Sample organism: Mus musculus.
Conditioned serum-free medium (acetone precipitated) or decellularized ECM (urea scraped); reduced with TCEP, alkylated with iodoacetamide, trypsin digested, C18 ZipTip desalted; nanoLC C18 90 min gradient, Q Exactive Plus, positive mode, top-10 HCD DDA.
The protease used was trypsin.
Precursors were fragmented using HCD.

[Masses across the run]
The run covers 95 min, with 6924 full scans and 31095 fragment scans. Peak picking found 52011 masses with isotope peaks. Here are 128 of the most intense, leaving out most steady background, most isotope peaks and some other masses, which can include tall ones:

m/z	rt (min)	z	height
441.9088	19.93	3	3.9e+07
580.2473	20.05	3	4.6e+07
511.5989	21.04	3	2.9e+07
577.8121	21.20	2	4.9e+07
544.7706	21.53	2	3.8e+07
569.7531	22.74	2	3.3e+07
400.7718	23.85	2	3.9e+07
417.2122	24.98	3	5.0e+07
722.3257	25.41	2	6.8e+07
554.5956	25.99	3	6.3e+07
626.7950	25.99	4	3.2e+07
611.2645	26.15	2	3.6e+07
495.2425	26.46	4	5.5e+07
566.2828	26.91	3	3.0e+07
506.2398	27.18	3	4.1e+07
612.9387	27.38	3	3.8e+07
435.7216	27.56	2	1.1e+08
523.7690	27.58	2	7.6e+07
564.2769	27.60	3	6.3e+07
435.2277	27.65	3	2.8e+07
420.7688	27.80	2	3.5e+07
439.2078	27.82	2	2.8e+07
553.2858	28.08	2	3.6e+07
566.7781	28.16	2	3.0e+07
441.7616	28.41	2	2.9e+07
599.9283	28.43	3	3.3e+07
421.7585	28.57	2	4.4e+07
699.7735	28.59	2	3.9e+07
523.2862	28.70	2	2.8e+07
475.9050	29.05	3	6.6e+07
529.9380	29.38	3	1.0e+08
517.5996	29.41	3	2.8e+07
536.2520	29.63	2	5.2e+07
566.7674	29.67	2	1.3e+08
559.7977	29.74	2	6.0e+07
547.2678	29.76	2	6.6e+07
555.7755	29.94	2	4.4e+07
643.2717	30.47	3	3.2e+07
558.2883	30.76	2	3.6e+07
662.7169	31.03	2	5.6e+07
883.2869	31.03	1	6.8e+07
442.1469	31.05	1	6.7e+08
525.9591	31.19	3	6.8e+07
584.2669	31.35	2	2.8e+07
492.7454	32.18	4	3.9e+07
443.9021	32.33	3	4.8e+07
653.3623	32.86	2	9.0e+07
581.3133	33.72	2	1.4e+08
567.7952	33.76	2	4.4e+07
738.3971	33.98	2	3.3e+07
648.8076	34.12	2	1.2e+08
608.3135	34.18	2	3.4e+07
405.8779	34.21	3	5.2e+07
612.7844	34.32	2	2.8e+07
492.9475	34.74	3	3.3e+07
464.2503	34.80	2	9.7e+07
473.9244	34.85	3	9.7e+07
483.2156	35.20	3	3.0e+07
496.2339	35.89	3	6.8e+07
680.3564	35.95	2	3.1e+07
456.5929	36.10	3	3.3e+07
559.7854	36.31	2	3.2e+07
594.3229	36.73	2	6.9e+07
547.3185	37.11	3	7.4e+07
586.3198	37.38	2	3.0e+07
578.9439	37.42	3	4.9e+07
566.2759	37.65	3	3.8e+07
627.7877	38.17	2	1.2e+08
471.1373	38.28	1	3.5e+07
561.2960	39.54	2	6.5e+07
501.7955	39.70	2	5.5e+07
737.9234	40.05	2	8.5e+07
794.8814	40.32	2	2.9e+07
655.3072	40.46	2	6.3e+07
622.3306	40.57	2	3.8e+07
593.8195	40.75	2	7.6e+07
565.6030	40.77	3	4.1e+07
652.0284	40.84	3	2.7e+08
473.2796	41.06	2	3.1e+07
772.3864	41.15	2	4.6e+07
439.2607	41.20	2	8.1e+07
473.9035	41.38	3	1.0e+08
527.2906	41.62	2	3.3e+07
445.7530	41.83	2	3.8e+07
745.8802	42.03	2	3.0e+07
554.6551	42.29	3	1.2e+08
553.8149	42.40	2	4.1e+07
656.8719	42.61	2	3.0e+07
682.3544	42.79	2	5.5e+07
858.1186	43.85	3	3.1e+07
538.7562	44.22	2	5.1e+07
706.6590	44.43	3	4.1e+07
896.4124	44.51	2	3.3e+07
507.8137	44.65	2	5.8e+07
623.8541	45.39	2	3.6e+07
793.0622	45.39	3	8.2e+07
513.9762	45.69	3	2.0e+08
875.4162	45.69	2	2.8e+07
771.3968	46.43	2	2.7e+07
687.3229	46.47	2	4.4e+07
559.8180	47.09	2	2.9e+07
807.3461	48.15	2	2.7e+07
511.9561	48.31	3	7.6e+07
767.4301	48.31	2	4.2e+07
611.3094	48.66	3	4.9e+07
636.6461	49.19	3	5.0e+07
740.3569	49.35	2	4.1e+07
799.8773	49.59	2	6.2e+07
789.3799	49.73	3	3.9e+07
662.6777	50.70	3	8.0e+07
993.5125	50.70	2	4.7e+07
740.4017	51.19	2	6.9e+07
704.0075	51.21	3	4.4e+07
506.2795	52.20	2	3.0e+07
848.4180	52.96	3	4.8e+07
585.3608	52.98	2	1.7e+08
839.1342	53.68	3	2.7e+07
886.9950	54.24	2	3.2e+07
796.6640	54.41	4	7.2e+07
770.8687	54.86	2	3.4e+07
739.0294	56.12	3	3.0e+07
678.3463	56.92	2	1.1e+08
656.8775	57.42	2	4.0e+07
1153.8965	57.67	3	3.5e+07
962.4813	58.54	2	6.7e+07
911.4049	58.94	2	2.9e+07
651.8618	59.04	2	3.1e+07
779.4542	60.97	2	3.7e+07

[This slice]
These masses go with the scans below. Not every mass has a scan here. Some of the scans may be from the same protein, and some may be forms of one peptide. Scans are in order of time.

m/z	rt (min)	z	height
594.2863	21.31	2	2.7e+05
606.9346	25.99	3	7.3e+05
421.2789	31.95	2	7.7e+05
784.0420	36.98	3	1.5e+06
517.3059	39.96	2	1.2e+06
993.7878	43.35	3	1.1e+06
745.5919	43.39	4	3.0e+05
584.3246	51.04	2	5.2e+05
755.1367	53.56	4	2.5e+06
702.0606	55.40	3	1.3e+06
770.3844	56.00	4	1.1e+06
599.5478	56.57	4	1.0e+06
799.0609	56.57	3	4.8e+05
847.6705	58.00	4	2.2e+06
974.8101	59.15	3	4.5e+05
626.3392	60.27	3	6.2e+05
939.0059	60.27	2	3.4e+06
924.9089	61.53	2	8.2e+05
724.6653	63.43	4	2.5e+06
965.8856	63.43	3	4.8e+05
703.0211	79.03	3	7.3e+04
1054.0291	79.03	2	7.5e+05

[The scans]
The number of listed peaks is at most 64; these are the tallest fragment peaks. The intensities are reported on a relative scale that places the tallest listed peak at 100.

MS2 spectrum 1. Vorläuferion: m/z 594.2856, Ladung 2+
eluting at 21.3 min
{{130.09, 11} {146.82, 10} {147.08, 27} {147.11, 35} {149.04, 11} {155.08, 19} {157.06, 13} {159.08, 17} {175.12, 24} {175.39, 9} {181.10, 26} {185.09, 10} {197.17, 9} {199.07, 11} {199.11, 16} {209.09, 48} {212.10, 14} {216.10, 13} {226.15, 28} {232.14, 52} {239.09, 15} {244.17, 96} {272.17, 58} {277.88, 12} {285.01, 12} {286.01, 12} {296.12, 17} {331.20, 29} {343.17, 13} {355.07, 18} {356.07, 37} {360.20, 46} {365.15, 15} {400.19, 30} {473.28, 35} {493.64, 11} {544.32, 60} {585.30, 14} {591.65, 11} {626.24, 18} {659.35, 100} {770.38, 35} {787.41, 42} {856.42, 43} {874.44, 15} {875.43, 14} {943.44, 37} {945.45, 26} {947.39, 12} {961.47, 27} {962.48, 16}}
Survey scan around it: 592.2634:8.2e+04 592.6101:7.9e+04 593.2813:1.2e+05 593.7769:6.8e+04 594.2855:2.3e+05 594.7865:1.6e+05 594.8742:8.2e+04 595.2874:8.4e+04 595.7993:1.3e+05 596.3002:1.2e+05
First choice: EPSSQDALQGR (99%)
Fragment annotation: y(1) 175.12; int PS 185.09; a(2) 199.11; b(2)-H2O 209.09; int SQ 216.10; y(2) 232.14; b(3)-H2O 296.12; y(3)-NH3 343.17; y(3) 360.20; y(4) 473.28; y(5) 544.32; b(6)-H2O 626.24; y(6) 659.35; y(7)-NH3 770.38; y(7) 787.41; y(8) 874.44; y(9) 961.47

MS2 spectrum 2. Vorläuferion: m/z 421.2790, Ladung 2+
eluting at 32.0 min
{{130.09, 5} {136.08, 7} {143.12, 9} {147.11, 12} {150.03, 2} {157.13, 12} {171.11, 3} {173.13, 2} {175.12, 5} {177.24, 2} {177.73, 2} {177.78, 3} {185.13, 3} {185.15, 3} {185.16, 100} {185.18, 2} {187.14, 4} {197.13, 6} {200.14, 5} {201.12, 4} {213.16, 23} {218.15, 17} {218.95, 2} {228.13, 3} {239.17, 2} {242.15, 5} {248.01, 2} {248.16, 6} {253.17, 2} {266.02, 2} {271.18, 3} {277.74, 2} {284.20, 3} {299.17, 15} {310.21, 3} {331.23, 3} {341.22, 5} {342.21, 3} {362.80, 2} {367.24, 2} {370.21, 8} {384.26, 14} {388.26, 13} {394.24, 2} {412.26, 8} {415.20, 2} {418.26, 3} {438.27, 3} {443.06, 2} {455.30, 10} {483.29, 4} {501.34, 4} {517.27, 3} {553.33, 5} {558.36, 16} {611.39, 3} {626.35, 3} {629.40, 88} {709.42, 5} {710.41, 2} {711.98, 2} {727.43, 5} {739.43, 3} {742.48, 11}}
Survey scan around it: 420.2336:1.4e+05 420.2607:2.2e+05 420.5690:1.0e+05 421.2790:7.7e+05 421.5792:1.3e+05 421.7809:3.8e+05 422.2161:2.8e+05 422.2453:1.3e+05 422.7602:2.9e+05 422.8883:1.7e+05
First choice: VIAGIGLAK (99%)
Fragment annotation: y(1)-NH3 130.09; int GI-CO 143.12; y(1) 147.11; int IA-CO 157.13; int GI 171.11; int IA 185.13; a(2) 185.16; y(2)-H2O 200.14; y(2)-NH3 201.12; b(2) 213.16; y(2) 218.15; int GIG 228.13; int IAG 242.15; b(3) 284.20; int AGIG 299.17; y(3) 331.23; b(4) 341.22; y(4) 388.26; y(5) 501.34; y(6) 558.36; y(7) 629.40; y(8) 742.48

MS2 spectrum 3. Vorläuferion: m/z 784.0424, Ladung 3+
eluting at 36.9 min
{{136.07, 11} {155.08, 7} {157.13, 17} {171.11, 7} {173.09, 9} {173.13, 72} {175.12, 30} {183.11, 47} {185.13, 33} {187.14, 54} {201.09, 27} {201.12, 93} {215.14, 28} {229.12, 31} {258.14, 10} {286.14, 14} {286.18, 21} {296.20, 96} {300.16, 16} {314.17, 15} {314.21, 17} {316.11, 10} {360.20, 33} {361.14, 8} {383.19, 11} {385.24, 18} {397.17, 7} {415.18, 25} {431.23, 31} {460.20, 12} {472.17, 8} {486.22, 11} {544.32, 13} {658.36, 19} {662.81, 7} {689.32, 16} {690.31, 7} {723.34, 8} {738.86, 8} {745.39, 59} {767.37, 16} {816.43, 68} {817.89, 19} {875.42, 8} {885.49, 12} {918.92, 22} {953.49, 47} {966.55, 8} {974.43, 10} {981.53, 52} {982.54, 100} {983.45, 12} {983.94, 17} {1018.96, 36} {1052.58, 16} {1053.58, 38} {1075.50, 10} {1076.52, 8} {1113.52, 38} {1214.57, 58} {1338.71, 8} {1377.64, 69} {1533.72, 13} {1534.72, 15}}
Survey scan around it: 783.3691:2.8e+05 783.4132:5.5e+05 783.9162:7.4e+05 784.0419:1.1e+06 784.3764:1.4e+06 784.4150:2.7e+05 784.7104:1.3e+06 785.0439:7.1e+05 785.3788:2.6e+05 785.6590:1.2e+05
First choice: VTIAESDTGVYTC(+57.02)HASNLAGQR (99%)
Fragment annotation: Imm-Y 136.07; int IA-CO 157.13; int AE-CO 173.09; a(2) 173.13; y(1) 175.12; b(2)-H2O 183.11; int IA 185.13; int TI-CO 187.14; int AE 201.09; b(2) 201.12; int TI 215.14; int TGV 258.14; int TIA 286.18; b(3)-H2O 296.20; int IAE 314.17; b(3) 314.21; y(3) 360.20; int SDTG 361.14; b(4) 385.24; y(4) 431.23; y(5) 544.32; y(6) 658.36; y(12)++ 689.32; y(13)++ 738.86; y(7) 745.39; y(14)++ 767.37; y(8) 816.43; y(15)++ 817.89; y(17)++ 918.92; y(9) 953.49; y(18)-H2O++ 974.43; y(19)++ 1018.96; y(20)++ 1075.50; y(10) 1113.52; y(11) 1214.57; y(12) 1377.64; y(14) 1533.72; y(14) 13C 1534.72

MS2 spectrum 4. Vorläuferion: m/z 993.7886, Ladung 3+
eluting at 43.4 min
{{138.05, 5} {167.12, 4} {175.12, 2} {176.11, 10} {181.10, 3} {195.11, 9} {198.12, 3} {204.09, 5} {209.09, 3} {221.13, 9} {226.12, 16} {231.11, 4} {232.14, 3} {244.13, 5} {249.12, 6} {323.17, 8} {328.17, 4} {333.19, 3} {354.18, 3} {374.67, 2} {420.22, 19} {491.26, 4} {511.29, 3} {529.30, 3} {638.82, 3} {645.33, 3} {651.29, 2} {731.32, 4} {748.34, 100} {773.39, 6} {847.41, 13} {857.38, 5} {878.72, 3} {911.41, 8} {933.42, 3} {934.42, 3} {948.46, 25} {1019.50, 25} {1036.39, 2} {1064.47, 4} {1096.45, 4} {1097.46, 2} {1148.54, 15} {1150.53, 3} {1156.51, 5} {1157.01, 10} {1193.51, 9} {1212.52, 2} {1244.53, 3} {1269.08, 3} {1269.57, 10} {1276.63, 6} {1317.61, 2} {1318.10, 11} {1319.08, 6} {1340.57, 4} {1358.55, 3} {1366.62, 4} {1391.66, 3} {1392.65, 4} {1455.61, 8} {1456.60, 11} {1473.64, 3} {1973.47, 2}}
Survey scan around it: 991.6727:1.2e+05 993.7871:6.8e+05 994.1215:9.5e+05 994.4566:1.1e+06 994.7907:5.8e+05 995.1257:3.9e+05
First choice: FTPPPQPQQC(+57.02)MEFDKEATVPC(+57.02)SATGR (99%)
Fragment annotation: int PP-CO 167.12; y(1) 175.12; int PP 195.11; int PQ-CO 198.12; a(2) 221.13; int PQ 226.12; b(2)-H2O 231.11; y(2) 232.14; int DK 244.13; b(2) 249.12; int PPQ 323.17; b(3)-H2O 328.17; y(3) 333.19; int QPQ 354.18; y(7)++ 374.67; int PPPQ 420.22; y(5) 491.26; y(12)++ 638.82; int PPPQPQ 645.33; y(6) 651.29; y(7)-NH3 731.32; y(7) 748.34; y(8) 847.41; y(23)+++ 878.72; y(9) 948.46; y(10) 1019.50; y(11) 1148.54; y(20)++ 1156.51; y(20)++ 13C 1157.01; y(22)++ 1269.08; y(12) 1276.63; y(13) 1391.66; y(13) 13C 1392.65

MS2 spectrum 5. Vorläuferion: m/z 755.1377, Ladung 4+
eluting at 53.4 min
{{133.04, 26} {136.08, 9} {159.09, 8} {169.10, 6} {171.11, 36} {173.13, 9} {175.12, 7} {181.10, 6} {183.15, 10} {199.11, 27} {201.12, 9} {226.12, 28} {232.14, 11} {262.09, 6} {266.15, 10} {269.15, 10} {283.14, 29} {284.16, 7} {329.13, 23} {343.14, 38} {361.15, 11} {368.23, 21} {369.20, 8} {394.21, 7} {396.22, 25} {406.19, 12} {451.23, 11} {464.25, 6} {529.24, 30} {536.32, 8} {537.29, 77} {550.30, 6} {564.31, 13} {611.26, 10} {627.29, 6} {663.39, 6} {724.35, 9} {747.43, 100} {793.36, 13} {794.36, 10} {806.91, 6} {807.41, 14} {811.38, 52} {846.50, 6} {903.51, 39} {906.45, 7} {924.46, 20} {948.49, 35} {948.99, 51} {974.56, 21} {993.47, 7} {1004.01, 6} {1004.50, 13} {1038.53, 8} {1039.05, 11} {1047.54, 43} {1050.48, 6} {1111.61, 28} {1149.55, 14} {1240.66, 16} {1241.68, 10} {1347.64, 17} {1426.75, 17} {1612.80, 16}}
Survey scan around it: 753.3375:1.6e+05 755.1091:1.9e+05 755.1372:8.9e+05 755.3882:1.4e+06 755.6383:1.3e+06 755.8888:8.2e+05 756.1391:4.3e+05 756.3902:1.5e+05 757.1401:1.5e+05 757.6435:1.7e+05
First choice: VTC(+57.02)PAPQGLPTPSVWWEHAGVPLPAHGR (99%)
Fragment annotation: Imm-C(cam) 133.04; Imm-W 159.09; int PA 169.10; int GL 171.11; a(2) 173.13; y(1) 175.12; int PT-H2O 181.10; int PT 199.11; b(2) 201.12; int PQ 226.12; y(2) 232.14; int TC(+57.02) 262.09; int PAP 266.15; y(5)++ 269.15; int PQG 283.14; int PSV 284.16; int C(+57.02)PA 329.13; b(3)-H2O 343.14; b(3) 361.15; y(3) 369.20; int PAPQ 394.21; int PQGL 396.22; int PAPQG 451.23; b(5) 529.24; y(5) 537.29; int PAPQGL 564.31; y(7) 747.43; b(8)-H2O 793.36; b(8)-NH3 794.36; y(14)++ 806.91; b(8) 811.38; y(8) 846.50; y(9) 903.51; b(9)-H2O 906.45; b(9) 924.46; y(17)++ 948.49; y(17)++ 13C 948.99; y(10) 974.56; b(10)-NH3 1004.50; y(19)-H2O++ 1038.53; y(19)++ 1047.54; y(11) 1111.61; y(12) 1240.66; y(13) 1426.75; y(14) 1612.80

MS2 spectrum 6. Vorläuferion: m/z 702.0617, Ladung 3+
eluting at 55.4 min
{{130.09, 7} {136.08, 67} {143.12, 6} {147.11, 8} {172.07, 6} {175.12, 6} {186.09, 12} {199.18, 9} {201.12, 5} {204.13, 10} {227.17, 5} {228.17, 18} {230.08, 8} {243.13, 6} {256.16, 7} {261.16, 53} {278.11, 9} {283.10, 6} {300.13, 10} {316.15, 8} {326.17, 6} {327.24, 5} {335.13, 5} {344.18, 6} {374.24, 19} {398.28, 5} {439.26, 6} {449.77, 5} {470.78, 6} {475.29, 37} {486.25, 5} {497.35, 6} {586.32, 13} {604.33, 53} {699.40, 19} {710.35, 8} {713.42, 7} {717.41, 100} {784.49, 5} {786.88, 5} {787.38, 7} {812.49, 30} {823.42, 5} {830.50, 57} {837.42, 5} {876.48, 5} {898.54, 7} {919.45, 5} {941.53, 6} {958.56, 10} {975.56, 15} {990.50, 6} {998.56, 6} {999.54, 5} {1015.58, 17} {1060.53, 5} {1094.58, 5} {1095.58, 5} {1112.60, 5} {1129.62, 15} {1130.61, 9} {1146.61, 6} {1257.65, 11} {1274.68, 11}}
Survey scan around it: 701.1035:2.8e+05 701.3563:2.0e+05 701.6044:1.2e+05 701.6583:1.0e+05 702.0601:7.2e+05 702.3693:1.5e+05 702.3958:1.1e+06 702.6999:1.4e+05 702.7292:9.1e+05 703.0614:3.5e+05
First choice: VKVGLSDLYNGQILETIGGK (99%)
Fragment annotation: y(1)-NH3 130.09; Imm-Y 136.08; y(1) 147.11; int NG 172.07; int GQ 186.09; int IL-CO 199.18; int LS 201.12; y(2) 204.13; int IL 227.17; b(2) 228.17; int LE 243.13; y(3) 261.16; int YN 278.11; int NGQ 300.13; int LSD 316.15; int LET-H2O 326.17; b(3) 327.24; int YNG 335.13; int LET 344.18; y(4) 374.24; int KVGL 398.28; y(9)-H2O++ 470.78; y(5) 475.29; b(5) 497.35; y(6)-H2O 586.32; y(6) 604.33; b(7) 699.40; y(7) 717.41; a(8) 784.49; b(8) 812.49; y(8) 830.50; y(9)-NH3 941.53; y(9) 958.56; b(9) 975.56; y(10)-NH3 998.56; y(10) 1015.58; y(11)-NH3 1112.60; y(11) 1129.62; b(11) 1146.61; b(12)-NH3 1257.65; b(12) 1274.68

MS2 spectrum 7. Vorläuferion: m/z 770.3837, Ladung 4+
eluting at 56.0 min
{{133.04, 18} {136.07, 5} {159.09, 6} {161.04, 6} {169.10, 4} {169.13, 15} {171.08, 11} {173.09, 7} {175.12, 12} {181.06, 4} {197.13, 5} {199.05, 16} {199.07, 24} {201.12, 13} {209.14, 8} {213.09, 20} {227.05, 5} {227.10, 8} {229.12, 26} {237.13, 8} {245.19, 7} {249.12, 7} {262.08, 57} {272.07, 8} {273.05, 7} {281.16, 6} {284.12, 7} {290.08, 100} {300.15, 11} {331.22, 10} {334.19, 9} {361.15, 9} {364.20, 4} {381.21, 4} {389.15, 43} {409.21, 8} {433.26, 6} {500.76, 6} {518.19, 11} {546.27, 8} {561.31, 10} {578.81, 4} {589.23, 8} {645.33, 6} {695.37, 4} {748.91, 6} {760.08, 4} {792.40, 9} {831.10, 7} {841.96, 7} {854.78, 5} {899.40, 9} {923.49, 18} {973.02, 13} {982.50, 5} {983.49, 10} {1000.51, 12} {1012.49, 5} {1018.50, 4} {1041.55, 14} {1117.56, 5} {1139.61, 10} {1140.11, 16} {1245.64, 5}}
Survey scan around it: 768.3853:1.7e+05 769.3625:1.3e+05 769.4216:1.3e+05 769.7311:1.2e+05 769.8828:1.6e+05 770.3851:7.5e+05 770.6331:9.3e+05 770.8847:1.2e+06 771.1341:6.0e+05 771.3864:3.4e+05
First choice: C(+57.02)EVEAPDPVHVYWLLNGVPVQDTERR (99%)
Fragment annotation: a(1) 133.04; Imm-Y 136.07; Imm-W 159.09; int AP 169.10; int PV-CO 169.13; y(1) 175.12; int PV 197.13; int EV-CO 201.12; int VH-CO 209.14; int PD 213.09; int EV 229.12; int VH 237.13; a(2) 262.08; b(2)-H2O 272.07; y(4)++ 281.16; int APD 284.12; b(2) 290.08; int VEA 300.15; y(2) 331.22; int PVH 334.19; a(3) 361.15; b(3) 389.15; int PDPV 409.21; int PVHV 433.26; y(8)++ 500.76; b(4) 518.19; int PDPVH 546.27; y(4) 561.31; y(10)++ 578.81; b(5) 589.23; int PDPVHV 645.33; y(13)++ 748.91; y(19)+++ 760.08; y(14)++ 841.96; y(15)++ 923.49; y(16)++ 973.02; y(8)-H2O 982.50; y(8)-NH3 983.49; y(8) 1000.51; y(17)++ 1041.55; y(19)++ 1139.61; y(19)++ 13C 1140.11; y(21)++ 1245.64

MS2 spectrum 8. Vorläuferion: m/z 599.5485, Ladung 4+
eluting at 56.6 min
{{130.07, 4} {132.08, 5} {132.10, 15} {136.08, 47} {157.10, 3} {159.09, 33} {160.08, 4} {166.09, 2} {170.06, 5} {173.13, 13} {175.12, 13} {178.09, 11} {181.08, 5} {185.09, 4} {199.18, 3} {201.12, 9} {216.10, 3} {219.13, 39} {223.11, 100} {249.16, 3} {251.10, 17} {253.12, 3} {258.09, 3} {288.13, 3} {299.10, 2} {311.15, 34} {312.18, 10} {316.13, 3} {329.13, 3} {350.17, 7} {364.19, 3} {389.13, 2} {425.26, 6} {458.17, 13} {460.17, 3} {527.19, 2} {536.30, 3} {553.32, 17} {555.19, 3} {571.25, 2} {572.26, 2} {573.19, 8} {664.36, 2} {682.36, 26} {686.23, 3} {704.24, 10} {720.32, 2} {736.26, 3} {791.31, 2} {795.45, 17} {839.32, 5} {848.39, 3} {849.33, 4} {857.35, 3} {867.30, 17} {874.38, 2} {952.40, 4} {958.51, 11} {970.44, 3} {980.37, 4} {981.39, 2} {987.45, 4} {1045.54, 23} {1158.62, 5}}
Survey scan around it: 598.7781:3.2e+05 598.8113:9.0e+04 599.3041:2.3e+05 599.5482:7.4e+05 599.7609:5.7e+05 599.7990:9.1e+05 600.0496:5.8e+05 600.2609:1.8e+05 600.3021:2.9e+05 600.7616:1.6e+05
First choice: SYWEDNKNSLISYLEQIHR (99%)
Fragment annotation: Imm-Y 136.08; Imm-W 159.09; int SL-CO 173.13; y(1) 175.12; int SL 201.12; a(2) 223.11; b(2) 251.10; int WE-CO 288.13; y(2) 312.18; int WE 316.13; int ISY 364.19; y(3) 425.26; y(4)-NH3 536.30; y(4) 553.32; y(5)-H2O 664.36; y(5) 682.36; y(6) 795.45; y(7) 958.51; y(8) 1045.54; y(9) 1158.62

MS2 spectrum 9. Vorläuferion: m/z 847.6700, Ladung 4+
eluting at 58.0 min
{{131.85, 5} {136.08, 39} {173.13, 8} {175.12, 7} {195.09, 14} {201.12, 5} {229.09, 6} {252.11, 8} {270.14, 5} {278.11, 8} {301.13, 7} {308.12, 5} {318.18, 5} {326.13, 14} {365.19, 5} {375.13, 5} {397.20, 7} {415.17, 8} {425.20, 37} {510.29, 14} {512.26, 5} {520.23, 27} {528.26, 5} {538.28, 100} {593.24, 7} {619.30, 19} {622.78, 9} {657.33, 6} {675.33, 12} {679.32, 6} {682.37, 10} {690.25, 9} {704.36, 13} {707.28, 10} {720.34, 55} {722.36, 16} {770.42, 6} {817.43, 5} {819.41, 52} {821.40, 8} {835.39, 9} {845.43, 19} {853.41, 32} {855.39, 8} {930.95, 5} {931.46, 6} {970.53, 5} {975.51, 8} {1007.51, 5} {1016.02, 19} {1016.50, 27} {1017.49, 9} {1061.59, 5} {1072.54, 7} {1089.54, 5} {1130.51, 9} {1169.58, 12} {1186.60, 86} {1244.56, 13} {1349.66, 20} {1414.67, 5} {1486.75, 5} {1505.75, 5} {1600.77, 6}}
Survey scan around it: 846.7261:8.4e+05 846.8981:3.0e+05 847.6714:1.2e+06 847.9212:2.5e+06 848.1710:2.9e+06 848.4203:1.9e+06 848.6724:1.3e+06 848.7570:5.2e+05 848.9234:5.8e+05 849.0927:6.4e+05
First choice: HGMVIPSMYNNLGLFINHYPNGVVTVNC(+57.02)AR (99%)
Fragment annotation: Imm-Y 136.08; int VT-CO 173.13; y(1) 175.12; b(2) 195.09; int VT 201.12; int NN 229.09; y(4)-NH3++ 252.11; int YN 278.11; int HY 301.13; b(3)-H2O 308.12; int GLF 318.18; b(3) 326.13; int INH 365.19; a(4) 397.20; int NHY 415.17; b(4) 425.20; a(5) 510.29; int FINH 512.26; y(4) 520.23; b(5) 538.28; int PSMYN 593.24; y(5) 619.30; b(11)++ 622.78; y(12)++ 675.33; b(12)++ 679.32; b(7)-H2O 704.36; int PSMYNN 707.28; y(6) 720.34; b(7) 722.36; y(7) 819.41; b(8)-H2O 835.39; b(8) 853.41; y(16)++ 930.95; y(16)++ 13C 931.46; y(9) 975.51; y(18)-NH3++ 1007.51; y(18)++ 1016.02; y(19)++ 1072.54; y(10) 1089.54; b(10) 1130.51; y(11)-NH3 1169.58; y(11) 1186.60; b(11) 1244.56; y(12) 1349.66; b(13) 1414.67; y(14) 1600.77

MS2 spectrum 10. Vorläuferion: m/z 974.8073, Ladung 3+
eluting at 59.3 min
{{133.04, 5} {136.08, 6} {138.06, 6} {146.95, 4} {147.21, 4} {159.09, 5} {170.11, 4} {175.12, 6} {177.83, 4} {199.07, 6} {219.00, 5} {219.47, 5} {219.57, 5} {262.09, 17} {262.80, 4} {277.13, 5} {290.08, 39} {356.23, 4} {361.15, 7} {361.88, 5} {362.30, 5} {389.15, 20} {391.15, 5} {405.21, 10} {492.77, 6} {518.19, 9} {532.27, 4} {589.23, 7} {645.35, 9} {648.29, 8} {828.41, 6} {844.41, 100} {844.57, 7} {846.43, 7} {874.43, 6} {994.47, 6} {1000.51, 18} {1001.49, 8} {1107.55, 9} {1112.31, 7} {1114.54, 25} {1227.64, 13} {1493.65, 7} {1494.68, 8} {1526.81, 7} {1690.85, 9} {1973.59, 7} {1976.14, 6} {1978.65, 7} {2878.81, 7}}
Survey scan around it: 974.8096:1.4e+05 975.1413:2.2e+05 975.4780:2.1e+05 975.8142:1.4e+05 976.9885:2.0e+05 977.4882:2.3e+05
Compared with scan 7, this peptide measures about 156.11 Da lighter. Recurring here: that scan's b(2), b(3), b(4), b(5) and y(1). Shifted by that mass: scan 7's y(4) to 405.21 (y(3) here), y(8) to 844.41 (y(7) here).
First choice: C(+57.02)EVEAPDPVHVYWLLNGVPVQDTER (99%)
Fragment annotation: a(1) 133.04; Imm-Y 136.08; Imm-W 159.09; y(1) 175.12; a(2) 262.09; b(2) 290.08; a(3) 361.15; b(3) 389.15; y(3) 405.21; b(4) 518.19; b(5) 589.23; y(5) 648.29; y(7) 844.41; y(9) 1000.51; y(10) 1114.54; y(11) 1227.64; y(13) 1526.81

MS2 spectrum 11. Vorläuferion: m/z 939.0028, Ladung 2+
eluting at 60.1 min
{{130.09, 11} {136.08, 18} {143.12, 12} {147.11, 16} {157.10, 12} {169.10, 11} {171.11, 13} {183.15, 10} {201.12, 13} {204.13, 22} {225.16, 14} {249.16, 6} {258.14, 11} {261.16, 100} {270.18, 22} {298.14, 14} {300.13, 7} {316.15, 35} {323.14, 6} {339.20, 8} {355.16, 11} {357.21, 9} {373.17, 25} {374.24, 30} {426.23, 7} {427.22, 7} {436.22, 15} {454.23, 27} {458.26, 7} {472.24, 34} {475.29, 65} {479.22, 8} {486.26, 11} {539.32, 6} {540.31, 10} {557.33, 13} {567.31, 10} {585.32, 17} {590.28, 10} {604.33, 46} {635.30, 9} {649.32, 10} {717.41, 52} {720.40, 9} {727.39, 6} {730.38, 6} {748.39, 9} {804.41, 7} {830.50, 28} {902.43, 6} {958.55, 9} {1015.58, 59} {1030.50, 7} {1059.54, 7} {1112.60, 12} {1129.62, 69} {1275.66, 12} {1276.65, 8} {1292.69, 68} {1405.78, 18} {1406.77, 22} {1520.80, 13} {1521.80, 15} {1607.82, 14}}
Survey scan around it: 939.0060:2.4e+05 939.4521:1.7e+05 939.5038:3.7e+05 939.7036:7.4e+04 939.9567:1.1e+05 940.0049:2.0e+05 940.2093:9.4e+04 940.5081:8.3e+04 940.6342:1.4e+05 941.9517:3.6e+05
Against scan 6, the neutral mass is about 227.17 Da lighter. Shared peaks include that scan's y(4), y(5), y(6), y(7), y(8), y(9), y(10) and y(11). Moved by the same mass: scan 6's b(5) to 270.18 (b(3) here), b(7) to 472.24 (b(5) here), b(8) to 585.32 (b(6) here), b(9) to 748.39 (b(7) here).
First choice: VGLSDLYNGQILETIGGK (99%)
Fragment annotation: y(1)-NH3 130.09; Imm-Y 136.08; int GL-CO 143.12; y(1) 147.11; b(2) 157.10; int GL 171.11; int LS 201.12; y(2) 204.13; int GLS 258.14; y(3) 261.16; b(3) 270.18; int LSD-H2O 298.14; int NGQ 300.13; int LSD 316.15; b(4)-H2O 339.20; b(4) 357.21; int GLSD 373.17; y(4) 374.24; b(5)-H2O 454.23; y(5)-NH3 458.26; b(5) 472.24; y(5) 475.29; int SDLY 479.22; a(6) 557.33; b(6)-H2O 567.31; b(6) 585.32; y(6) 604.33; y(7) 717.41; a(7) 720.40; b(7)-H2O 730.38; b(7) 748.39; y(15)++ 804.41; y(8) 830.50; b(9)-NH3 902.43; y(9) 958.55; y(10) 1015.58; y(11)-NH3 1112.60; y(11) 1129.62; y(12)-NH3 1275.66; y(12) 1292.69; y(13) 1405.78; y(13) 13C 1406.77; y(14) 1520.80; y(14) 13C 1521.80; y(15) 1607.82

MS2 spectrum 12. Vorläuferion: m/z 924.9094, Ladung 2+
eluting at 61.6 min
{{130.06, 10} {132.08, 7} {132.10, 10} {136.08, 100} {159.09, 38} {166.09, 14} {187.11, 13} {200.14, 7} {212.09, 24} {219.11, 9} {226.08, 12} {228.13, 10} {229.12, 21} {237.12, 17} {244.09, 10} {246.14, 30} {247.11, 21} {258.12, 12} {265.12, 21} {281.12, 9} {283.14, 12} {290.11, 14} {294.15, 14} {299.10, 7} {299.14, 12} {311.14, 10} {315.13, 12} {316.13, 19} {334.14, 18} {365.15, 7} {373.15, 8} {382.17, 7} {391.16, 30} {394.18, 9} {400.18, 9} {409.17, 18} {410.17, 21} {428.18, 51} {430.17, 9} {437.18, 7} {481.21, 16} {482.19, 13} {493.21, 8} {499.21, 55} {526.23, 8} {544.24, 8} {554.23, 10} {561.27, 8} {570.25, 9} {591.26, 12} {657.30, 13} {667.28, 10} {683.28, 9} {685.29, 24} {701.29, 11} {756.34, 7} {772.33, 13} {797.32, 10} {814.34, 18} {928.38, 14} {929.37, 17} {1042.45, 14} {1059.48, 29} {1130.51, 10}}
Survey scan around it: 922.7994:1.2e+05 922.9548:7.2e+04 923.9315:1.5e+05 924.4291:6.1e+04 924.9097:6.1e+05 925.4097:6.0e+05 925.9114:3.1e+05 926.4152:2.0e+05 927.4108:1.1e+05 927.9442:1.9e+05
First choice: GSYTYFAPSNEAWENL (90%)
Fragment annotation: y(1) 132.10; Imm-Y 136.08; Imm-W 159.09; y(2)-H2O 228.13; y(2)-NH3 229.12; y(2) 246.14; int PSN-H2O 281.12; b(3)-H2O 290.11; int PSN 299.14; int NEA 315.13; int YFA 382.17; b(4)-H2O 391.16; b(4) 409.17; int PSNE 428.18; int WEN 430.17; int PSNEA 499.21; y(4)-NH3 544.24; b(5)-H2O 554.23; y(4) 561.27; int PSNEAW 685.29; b(6)-H2O 701.29; b(7)-H2O 772.33; y(9)-NH3 1042.45; y(9) 1059.48; y(10) 1130.51

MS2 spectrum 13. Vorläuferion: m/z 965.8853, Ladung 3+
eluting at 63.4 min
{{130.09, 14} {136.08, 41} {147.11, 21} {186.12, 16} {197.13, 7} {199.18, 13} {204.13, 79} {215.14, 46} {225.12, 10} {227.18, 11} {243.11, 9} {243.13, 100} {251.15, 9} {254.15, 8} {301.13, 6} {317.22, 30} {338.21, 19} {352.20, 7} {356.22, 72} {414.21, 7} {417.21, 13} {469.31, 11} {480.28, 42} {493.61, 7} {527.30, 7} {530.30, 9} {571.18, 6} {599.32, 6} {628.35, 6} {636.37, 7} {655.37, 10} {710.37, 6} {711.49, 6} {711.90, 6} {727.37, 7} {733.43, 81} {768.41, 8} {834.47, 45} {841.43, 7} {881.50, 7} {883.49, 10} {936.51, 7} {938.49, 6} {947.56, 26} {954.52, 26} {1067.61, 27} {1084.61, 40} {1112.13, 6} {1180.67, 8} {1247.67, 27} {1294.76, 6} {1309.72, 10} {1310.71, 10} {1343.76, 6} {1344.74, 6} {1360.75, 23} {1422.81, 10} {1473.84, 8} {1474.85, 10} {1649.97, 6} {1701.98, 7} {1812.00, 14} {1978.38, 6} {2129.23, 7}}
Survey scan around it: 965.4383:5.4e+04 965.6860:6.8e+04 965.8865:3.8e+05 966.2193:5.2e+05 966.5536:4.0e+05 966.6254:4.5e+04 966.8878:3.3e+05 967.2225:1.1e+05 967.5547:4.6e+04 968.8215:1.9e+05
First choice: ELLIGDKNALQNIILYHLTPGVYIGK (99%)
Fragment annotation: y(1)-NH3 130.09; Imm-Y 136.08; y(1) 147.11; y(2)-H2O 186.12; int LL-CO 199.18; y(2) 204.13; a(2) 215.14; b(2)-H2O 225.12; int LL 227.18; int QN 243.11; b(2) 243.13; int HL 251.15; int PGV 254.15; int YH 301.13; y(3) 317.22; b(3)-H2O 338.21; int HLT 352.20; b(3) 356.22; int LYH 414.21; int PGVY 417.21; b(4) 469.31; y(4) 480.28; int ILYH 527.30; int PGVYI 530.30; y(6) 636.37; b(12)++ 655.37; b(13)++ 711.90; y(7) 733.43; y(8) 834.47; b(8) 883.49; b(9)-H2O 936.51; y(9) 947.56; b(9) 954.52; b(10) 1067.61; y(10) 1084.61; y(11) 1247.67; b(12) 1309.72; b(12) 13C 1310.71; y(12)-NH3 1343.76; y(12) 1360.75; b(13) 1422.81; y(13) 1473.84; y(13) 13C 1474.85; b(16) 1812.00

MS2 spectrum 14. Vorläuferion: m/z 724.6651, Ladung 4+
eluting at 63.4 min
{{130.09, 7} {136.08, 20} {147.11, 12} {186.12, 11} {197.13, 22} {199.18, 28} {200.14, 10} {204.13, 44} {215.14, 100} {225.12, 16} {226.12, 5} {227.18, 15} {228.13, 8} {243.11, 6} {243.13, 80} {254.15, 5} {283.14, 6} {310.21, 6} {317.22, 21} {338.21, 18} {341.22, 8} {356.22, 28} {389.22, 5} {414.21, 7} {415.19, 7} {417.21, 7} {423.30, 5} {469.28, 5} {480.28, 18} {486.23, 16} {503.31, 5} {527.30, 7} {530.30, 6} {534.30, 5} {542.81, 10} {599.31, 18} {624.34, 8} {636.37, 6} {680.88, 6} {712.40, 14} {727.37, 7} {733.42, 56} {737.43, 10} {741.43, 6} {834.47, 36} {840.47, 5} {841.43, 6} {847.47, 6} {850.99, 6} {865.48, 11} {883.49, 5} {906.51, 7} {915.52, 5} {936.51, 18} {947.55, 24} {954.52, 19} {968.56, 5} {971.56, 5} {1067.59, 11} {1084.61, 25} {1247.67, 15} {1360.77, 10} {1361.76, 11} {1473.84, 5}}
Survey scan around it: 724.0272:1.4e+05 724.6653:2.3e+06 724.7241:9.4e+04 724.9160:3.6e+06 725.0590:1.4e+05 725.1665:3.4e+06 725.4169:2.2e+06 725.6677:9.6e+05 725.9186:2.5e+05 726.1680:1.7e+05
The same neutral mass as scan 13, at another charge and at about the same time. The peaks in common include scan 13's y(6), y(7), y(8), y(9), y(10), y(11), y(12) and y(13).
First choice: ELLIGDKNALQNIILYHLTPGVYIGK (99%)
Fragment annotation: y(1)-NH3 130.09; Imm-Y 136.08; y(1) 147.11; y(2)-H2O 186.12; int LL-CO 199.18; int NI-CO 200.14; y(2) 204.13; a(2) 215.14; b(2)-H2O 225.12; int LL 227.18; int NI 228.13; int QN 243.11; b(2) 243.13; int PGV 254.15; y(3) 317.22; b(3)-H2O 338.21; int NII 341.22; int LYH 414.21; int GDKN 415.19; int PGVY 417.21; y(4) 480.28; int ILYH 527.30; int PGVYI 530.30; y(10)++ 542.81; y(11)++ 624.34; y(6) 636.37; y(12)++ 680.88; y(7) 733.42; y(13)++ 737.43; y(8) 834.47; y(23)+++ 847.47; y(15)++ 850.99; b(8)-H2O 865.48; b(8) 883.49; b(16)++ 906.51; b(9)-H2O 936.51; y(9) 947.55; b(9) 954.52; y(17)++ 971.56; y(10) 1084.61; y(11) 1247.67; y(12) 1360.77; y(13) 1473.84

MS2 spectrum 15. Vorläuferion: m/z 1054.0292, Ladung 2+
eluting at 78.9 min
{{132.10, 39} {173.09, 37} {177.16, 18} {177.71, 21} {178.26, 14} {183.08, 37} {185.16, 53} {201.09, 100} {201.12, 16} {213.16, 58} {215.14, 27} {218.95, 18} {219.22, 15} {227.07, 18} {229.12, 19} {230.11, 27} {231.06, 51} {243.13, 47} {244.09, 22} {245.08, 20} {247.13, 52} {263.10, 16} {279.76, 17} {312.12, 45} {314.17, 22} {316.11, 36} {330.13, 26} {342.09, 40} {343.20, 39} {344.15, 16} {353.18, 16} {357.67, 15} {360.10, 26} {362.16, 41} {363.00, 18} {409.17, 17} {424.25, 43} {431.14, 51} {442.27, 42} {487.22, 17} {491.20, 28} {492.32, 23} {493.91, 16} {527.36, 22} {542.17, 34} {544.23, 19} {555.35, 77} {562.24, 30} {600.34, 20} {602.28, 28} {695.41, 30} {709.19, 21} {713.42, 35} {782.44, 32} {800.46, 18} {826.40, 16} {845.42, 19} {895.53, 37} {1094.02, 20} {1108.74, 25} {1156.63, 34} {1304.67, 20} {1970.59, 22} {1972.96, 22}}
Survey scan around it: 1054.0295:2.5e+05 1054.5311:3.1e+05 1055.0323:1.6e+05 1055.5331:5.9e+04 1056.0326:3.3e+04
First choice: VLTQIGTSIQDFLEAEDDL (99%)
Fragment annotation: y(1) 132.10; a(2) 185.16; b(2) 213.16; y(2)-H2O 229.12; y(2) 247.13; int LEA 314.17; int AED 316.11; int EDD-H2O 342.09; int LTQ 343.20; y(3)-H2O 344.15; int EDD 360.10; y(3) 362.16; b(4)-H2O 424.25; int AEDD 431.14; b(4) 442.27; y(4) 491.20; a(5) 527.36; y(5)-H2O 544.23; b(5) 555.35; y(5) 562.24; b(7)-H2O 695.41; b(7) 713.42; b(8)-H2O 782.44; b(8) 800.46; b(9)-H2O 895.53; b(11) 1156.63

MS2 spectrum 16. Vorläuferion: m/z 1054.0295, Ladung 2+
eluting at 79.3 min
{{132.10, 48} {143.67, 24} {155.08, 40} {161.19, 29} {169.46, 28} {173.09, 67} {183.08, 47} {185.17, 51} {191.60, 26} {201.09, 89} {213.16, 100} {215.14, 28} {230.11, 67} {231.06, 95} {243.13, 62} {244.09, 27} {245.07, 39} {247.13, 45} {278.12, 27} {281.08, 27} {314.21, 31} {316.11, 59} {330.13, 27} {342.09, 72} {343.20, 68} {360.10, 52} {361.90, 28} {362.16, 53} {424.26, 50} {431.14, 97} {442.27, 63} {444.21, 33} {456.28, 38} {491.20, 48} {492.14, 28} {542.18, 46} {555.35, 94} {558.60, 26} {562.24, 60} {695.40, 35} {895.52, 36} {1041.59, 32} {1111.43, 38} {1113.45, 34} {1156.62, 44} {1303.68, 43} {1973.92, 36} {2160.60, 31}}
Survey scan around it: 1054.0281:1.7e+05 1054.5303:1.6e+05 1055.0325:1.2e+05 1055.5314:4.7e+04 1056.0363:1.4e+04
The same precursor as scan 15 and at about the same time. Recurring here: scan 15's b(4), b(5), b(11), y(1), y(2), y(3), y(4) and y(5).
First choice: VLTQIGTSIQDFLEAEDDL (99%)
Fragment annotation: y(1) 132.10; a(2) 185.17; b(2) 213.16; y(2) 247.13; b(3) 314.21; int AED 316.11; int EAE 330.13; int EDD-H2O 342.09; int LTQ 343.20; int EDD 360.10; y(3) 362.16; b(4)-H2O 424.26; int AEDD 431.14; b(4) 442.27; int SIQD 444.21; int LTQI 456.28; y(4) 491.20; b(5) 555.35; y(5) 562.24; b(7)-H2O 695.40; b(9)-H2O 895.52; b(10) 1041.59; b(11) 1156.62; b(12) 1303.68

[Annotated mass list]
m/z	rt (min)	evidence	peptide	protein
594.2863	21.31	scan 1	EPSSQDALQGR	Ptk7
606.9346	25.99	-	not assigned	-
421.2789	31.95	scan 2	VIAGIGLAK	Nedd4
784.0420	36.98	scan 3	VTIAESDTGVYTC(+57.02)HASNLAGQR	Ptk7
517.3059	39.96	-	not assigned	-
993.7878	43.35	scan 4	FTPPPQPQQC(+57.02)MEFDKEATVPC(+57.02)SATGR	Ptk7
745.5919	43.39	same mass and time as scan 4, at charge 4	FTPPPQPQQC(+57.02)MEFDKEATVPC(+57.02)SATGR	Ptk7
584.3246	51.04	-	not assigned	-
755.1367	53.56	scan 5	VTC(+57.02)PAPQGLPTPSVWWEHAGVPLPAHGR	Ptk7
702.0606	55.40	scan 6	VKVGLSDLYNGQILETIGGK	Postn
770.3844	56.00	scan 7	C(+57.02)EVEAPDPVHVYWLLNGVPVQDTERR	Ptk7
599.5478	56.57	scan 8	SYWEDNKNSLISYLEQIHR	Cpe
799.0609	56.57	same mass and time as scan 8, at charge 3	SYWEDNKNSLISYLEQIHR	Cpe
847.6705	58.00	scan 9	HGMVIPSMYNNLGLFINHYPNGVVTVNC(+57.02)AR	Postn
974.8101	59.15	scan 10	C(+57.02)EVEAPDPVHVYWLLNGVPVQDTER	Ptk7
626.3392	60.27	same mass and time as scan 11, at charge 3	VGLSDLYNGQILETIGGK	Postn
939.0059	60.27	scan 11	VGLSDLYNGQILETIGGK	Postn
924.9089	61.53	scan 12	GSYTYFAPSNEAWENL	Postn
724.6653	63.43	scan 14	ELLIGDKNALQNIILYHLTPGVYIGK	Postn
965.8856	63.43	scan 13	ELLIGDKNALQNIILYHLTPGVYIGK	Postn
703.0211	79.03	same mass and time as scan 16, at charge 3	VLTQIGTSIQDFLEAEDDL	Postn
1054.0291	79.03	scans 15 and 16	VLTQIGTSIQDFLEAEDDL	Postn

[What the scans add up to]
- Scans 1, 3, 4, 5, 7 and 10: 6 peptides of Inactive tyrosine-protein kinase 7 (Ptk7, Q8BKG3). These scans cover residues 29-39, 45-70, 333-360, 371-392 and 496-521 of its 1062 residues.
- Scans 6, 9, 11, 12, 13, 14, 15 and 16: 6 peptides of Periostin (Postn, Q62009). These scans cover residues 132-147, 183-212, 231-249, 438-457 and 552-577 of its 838 residues.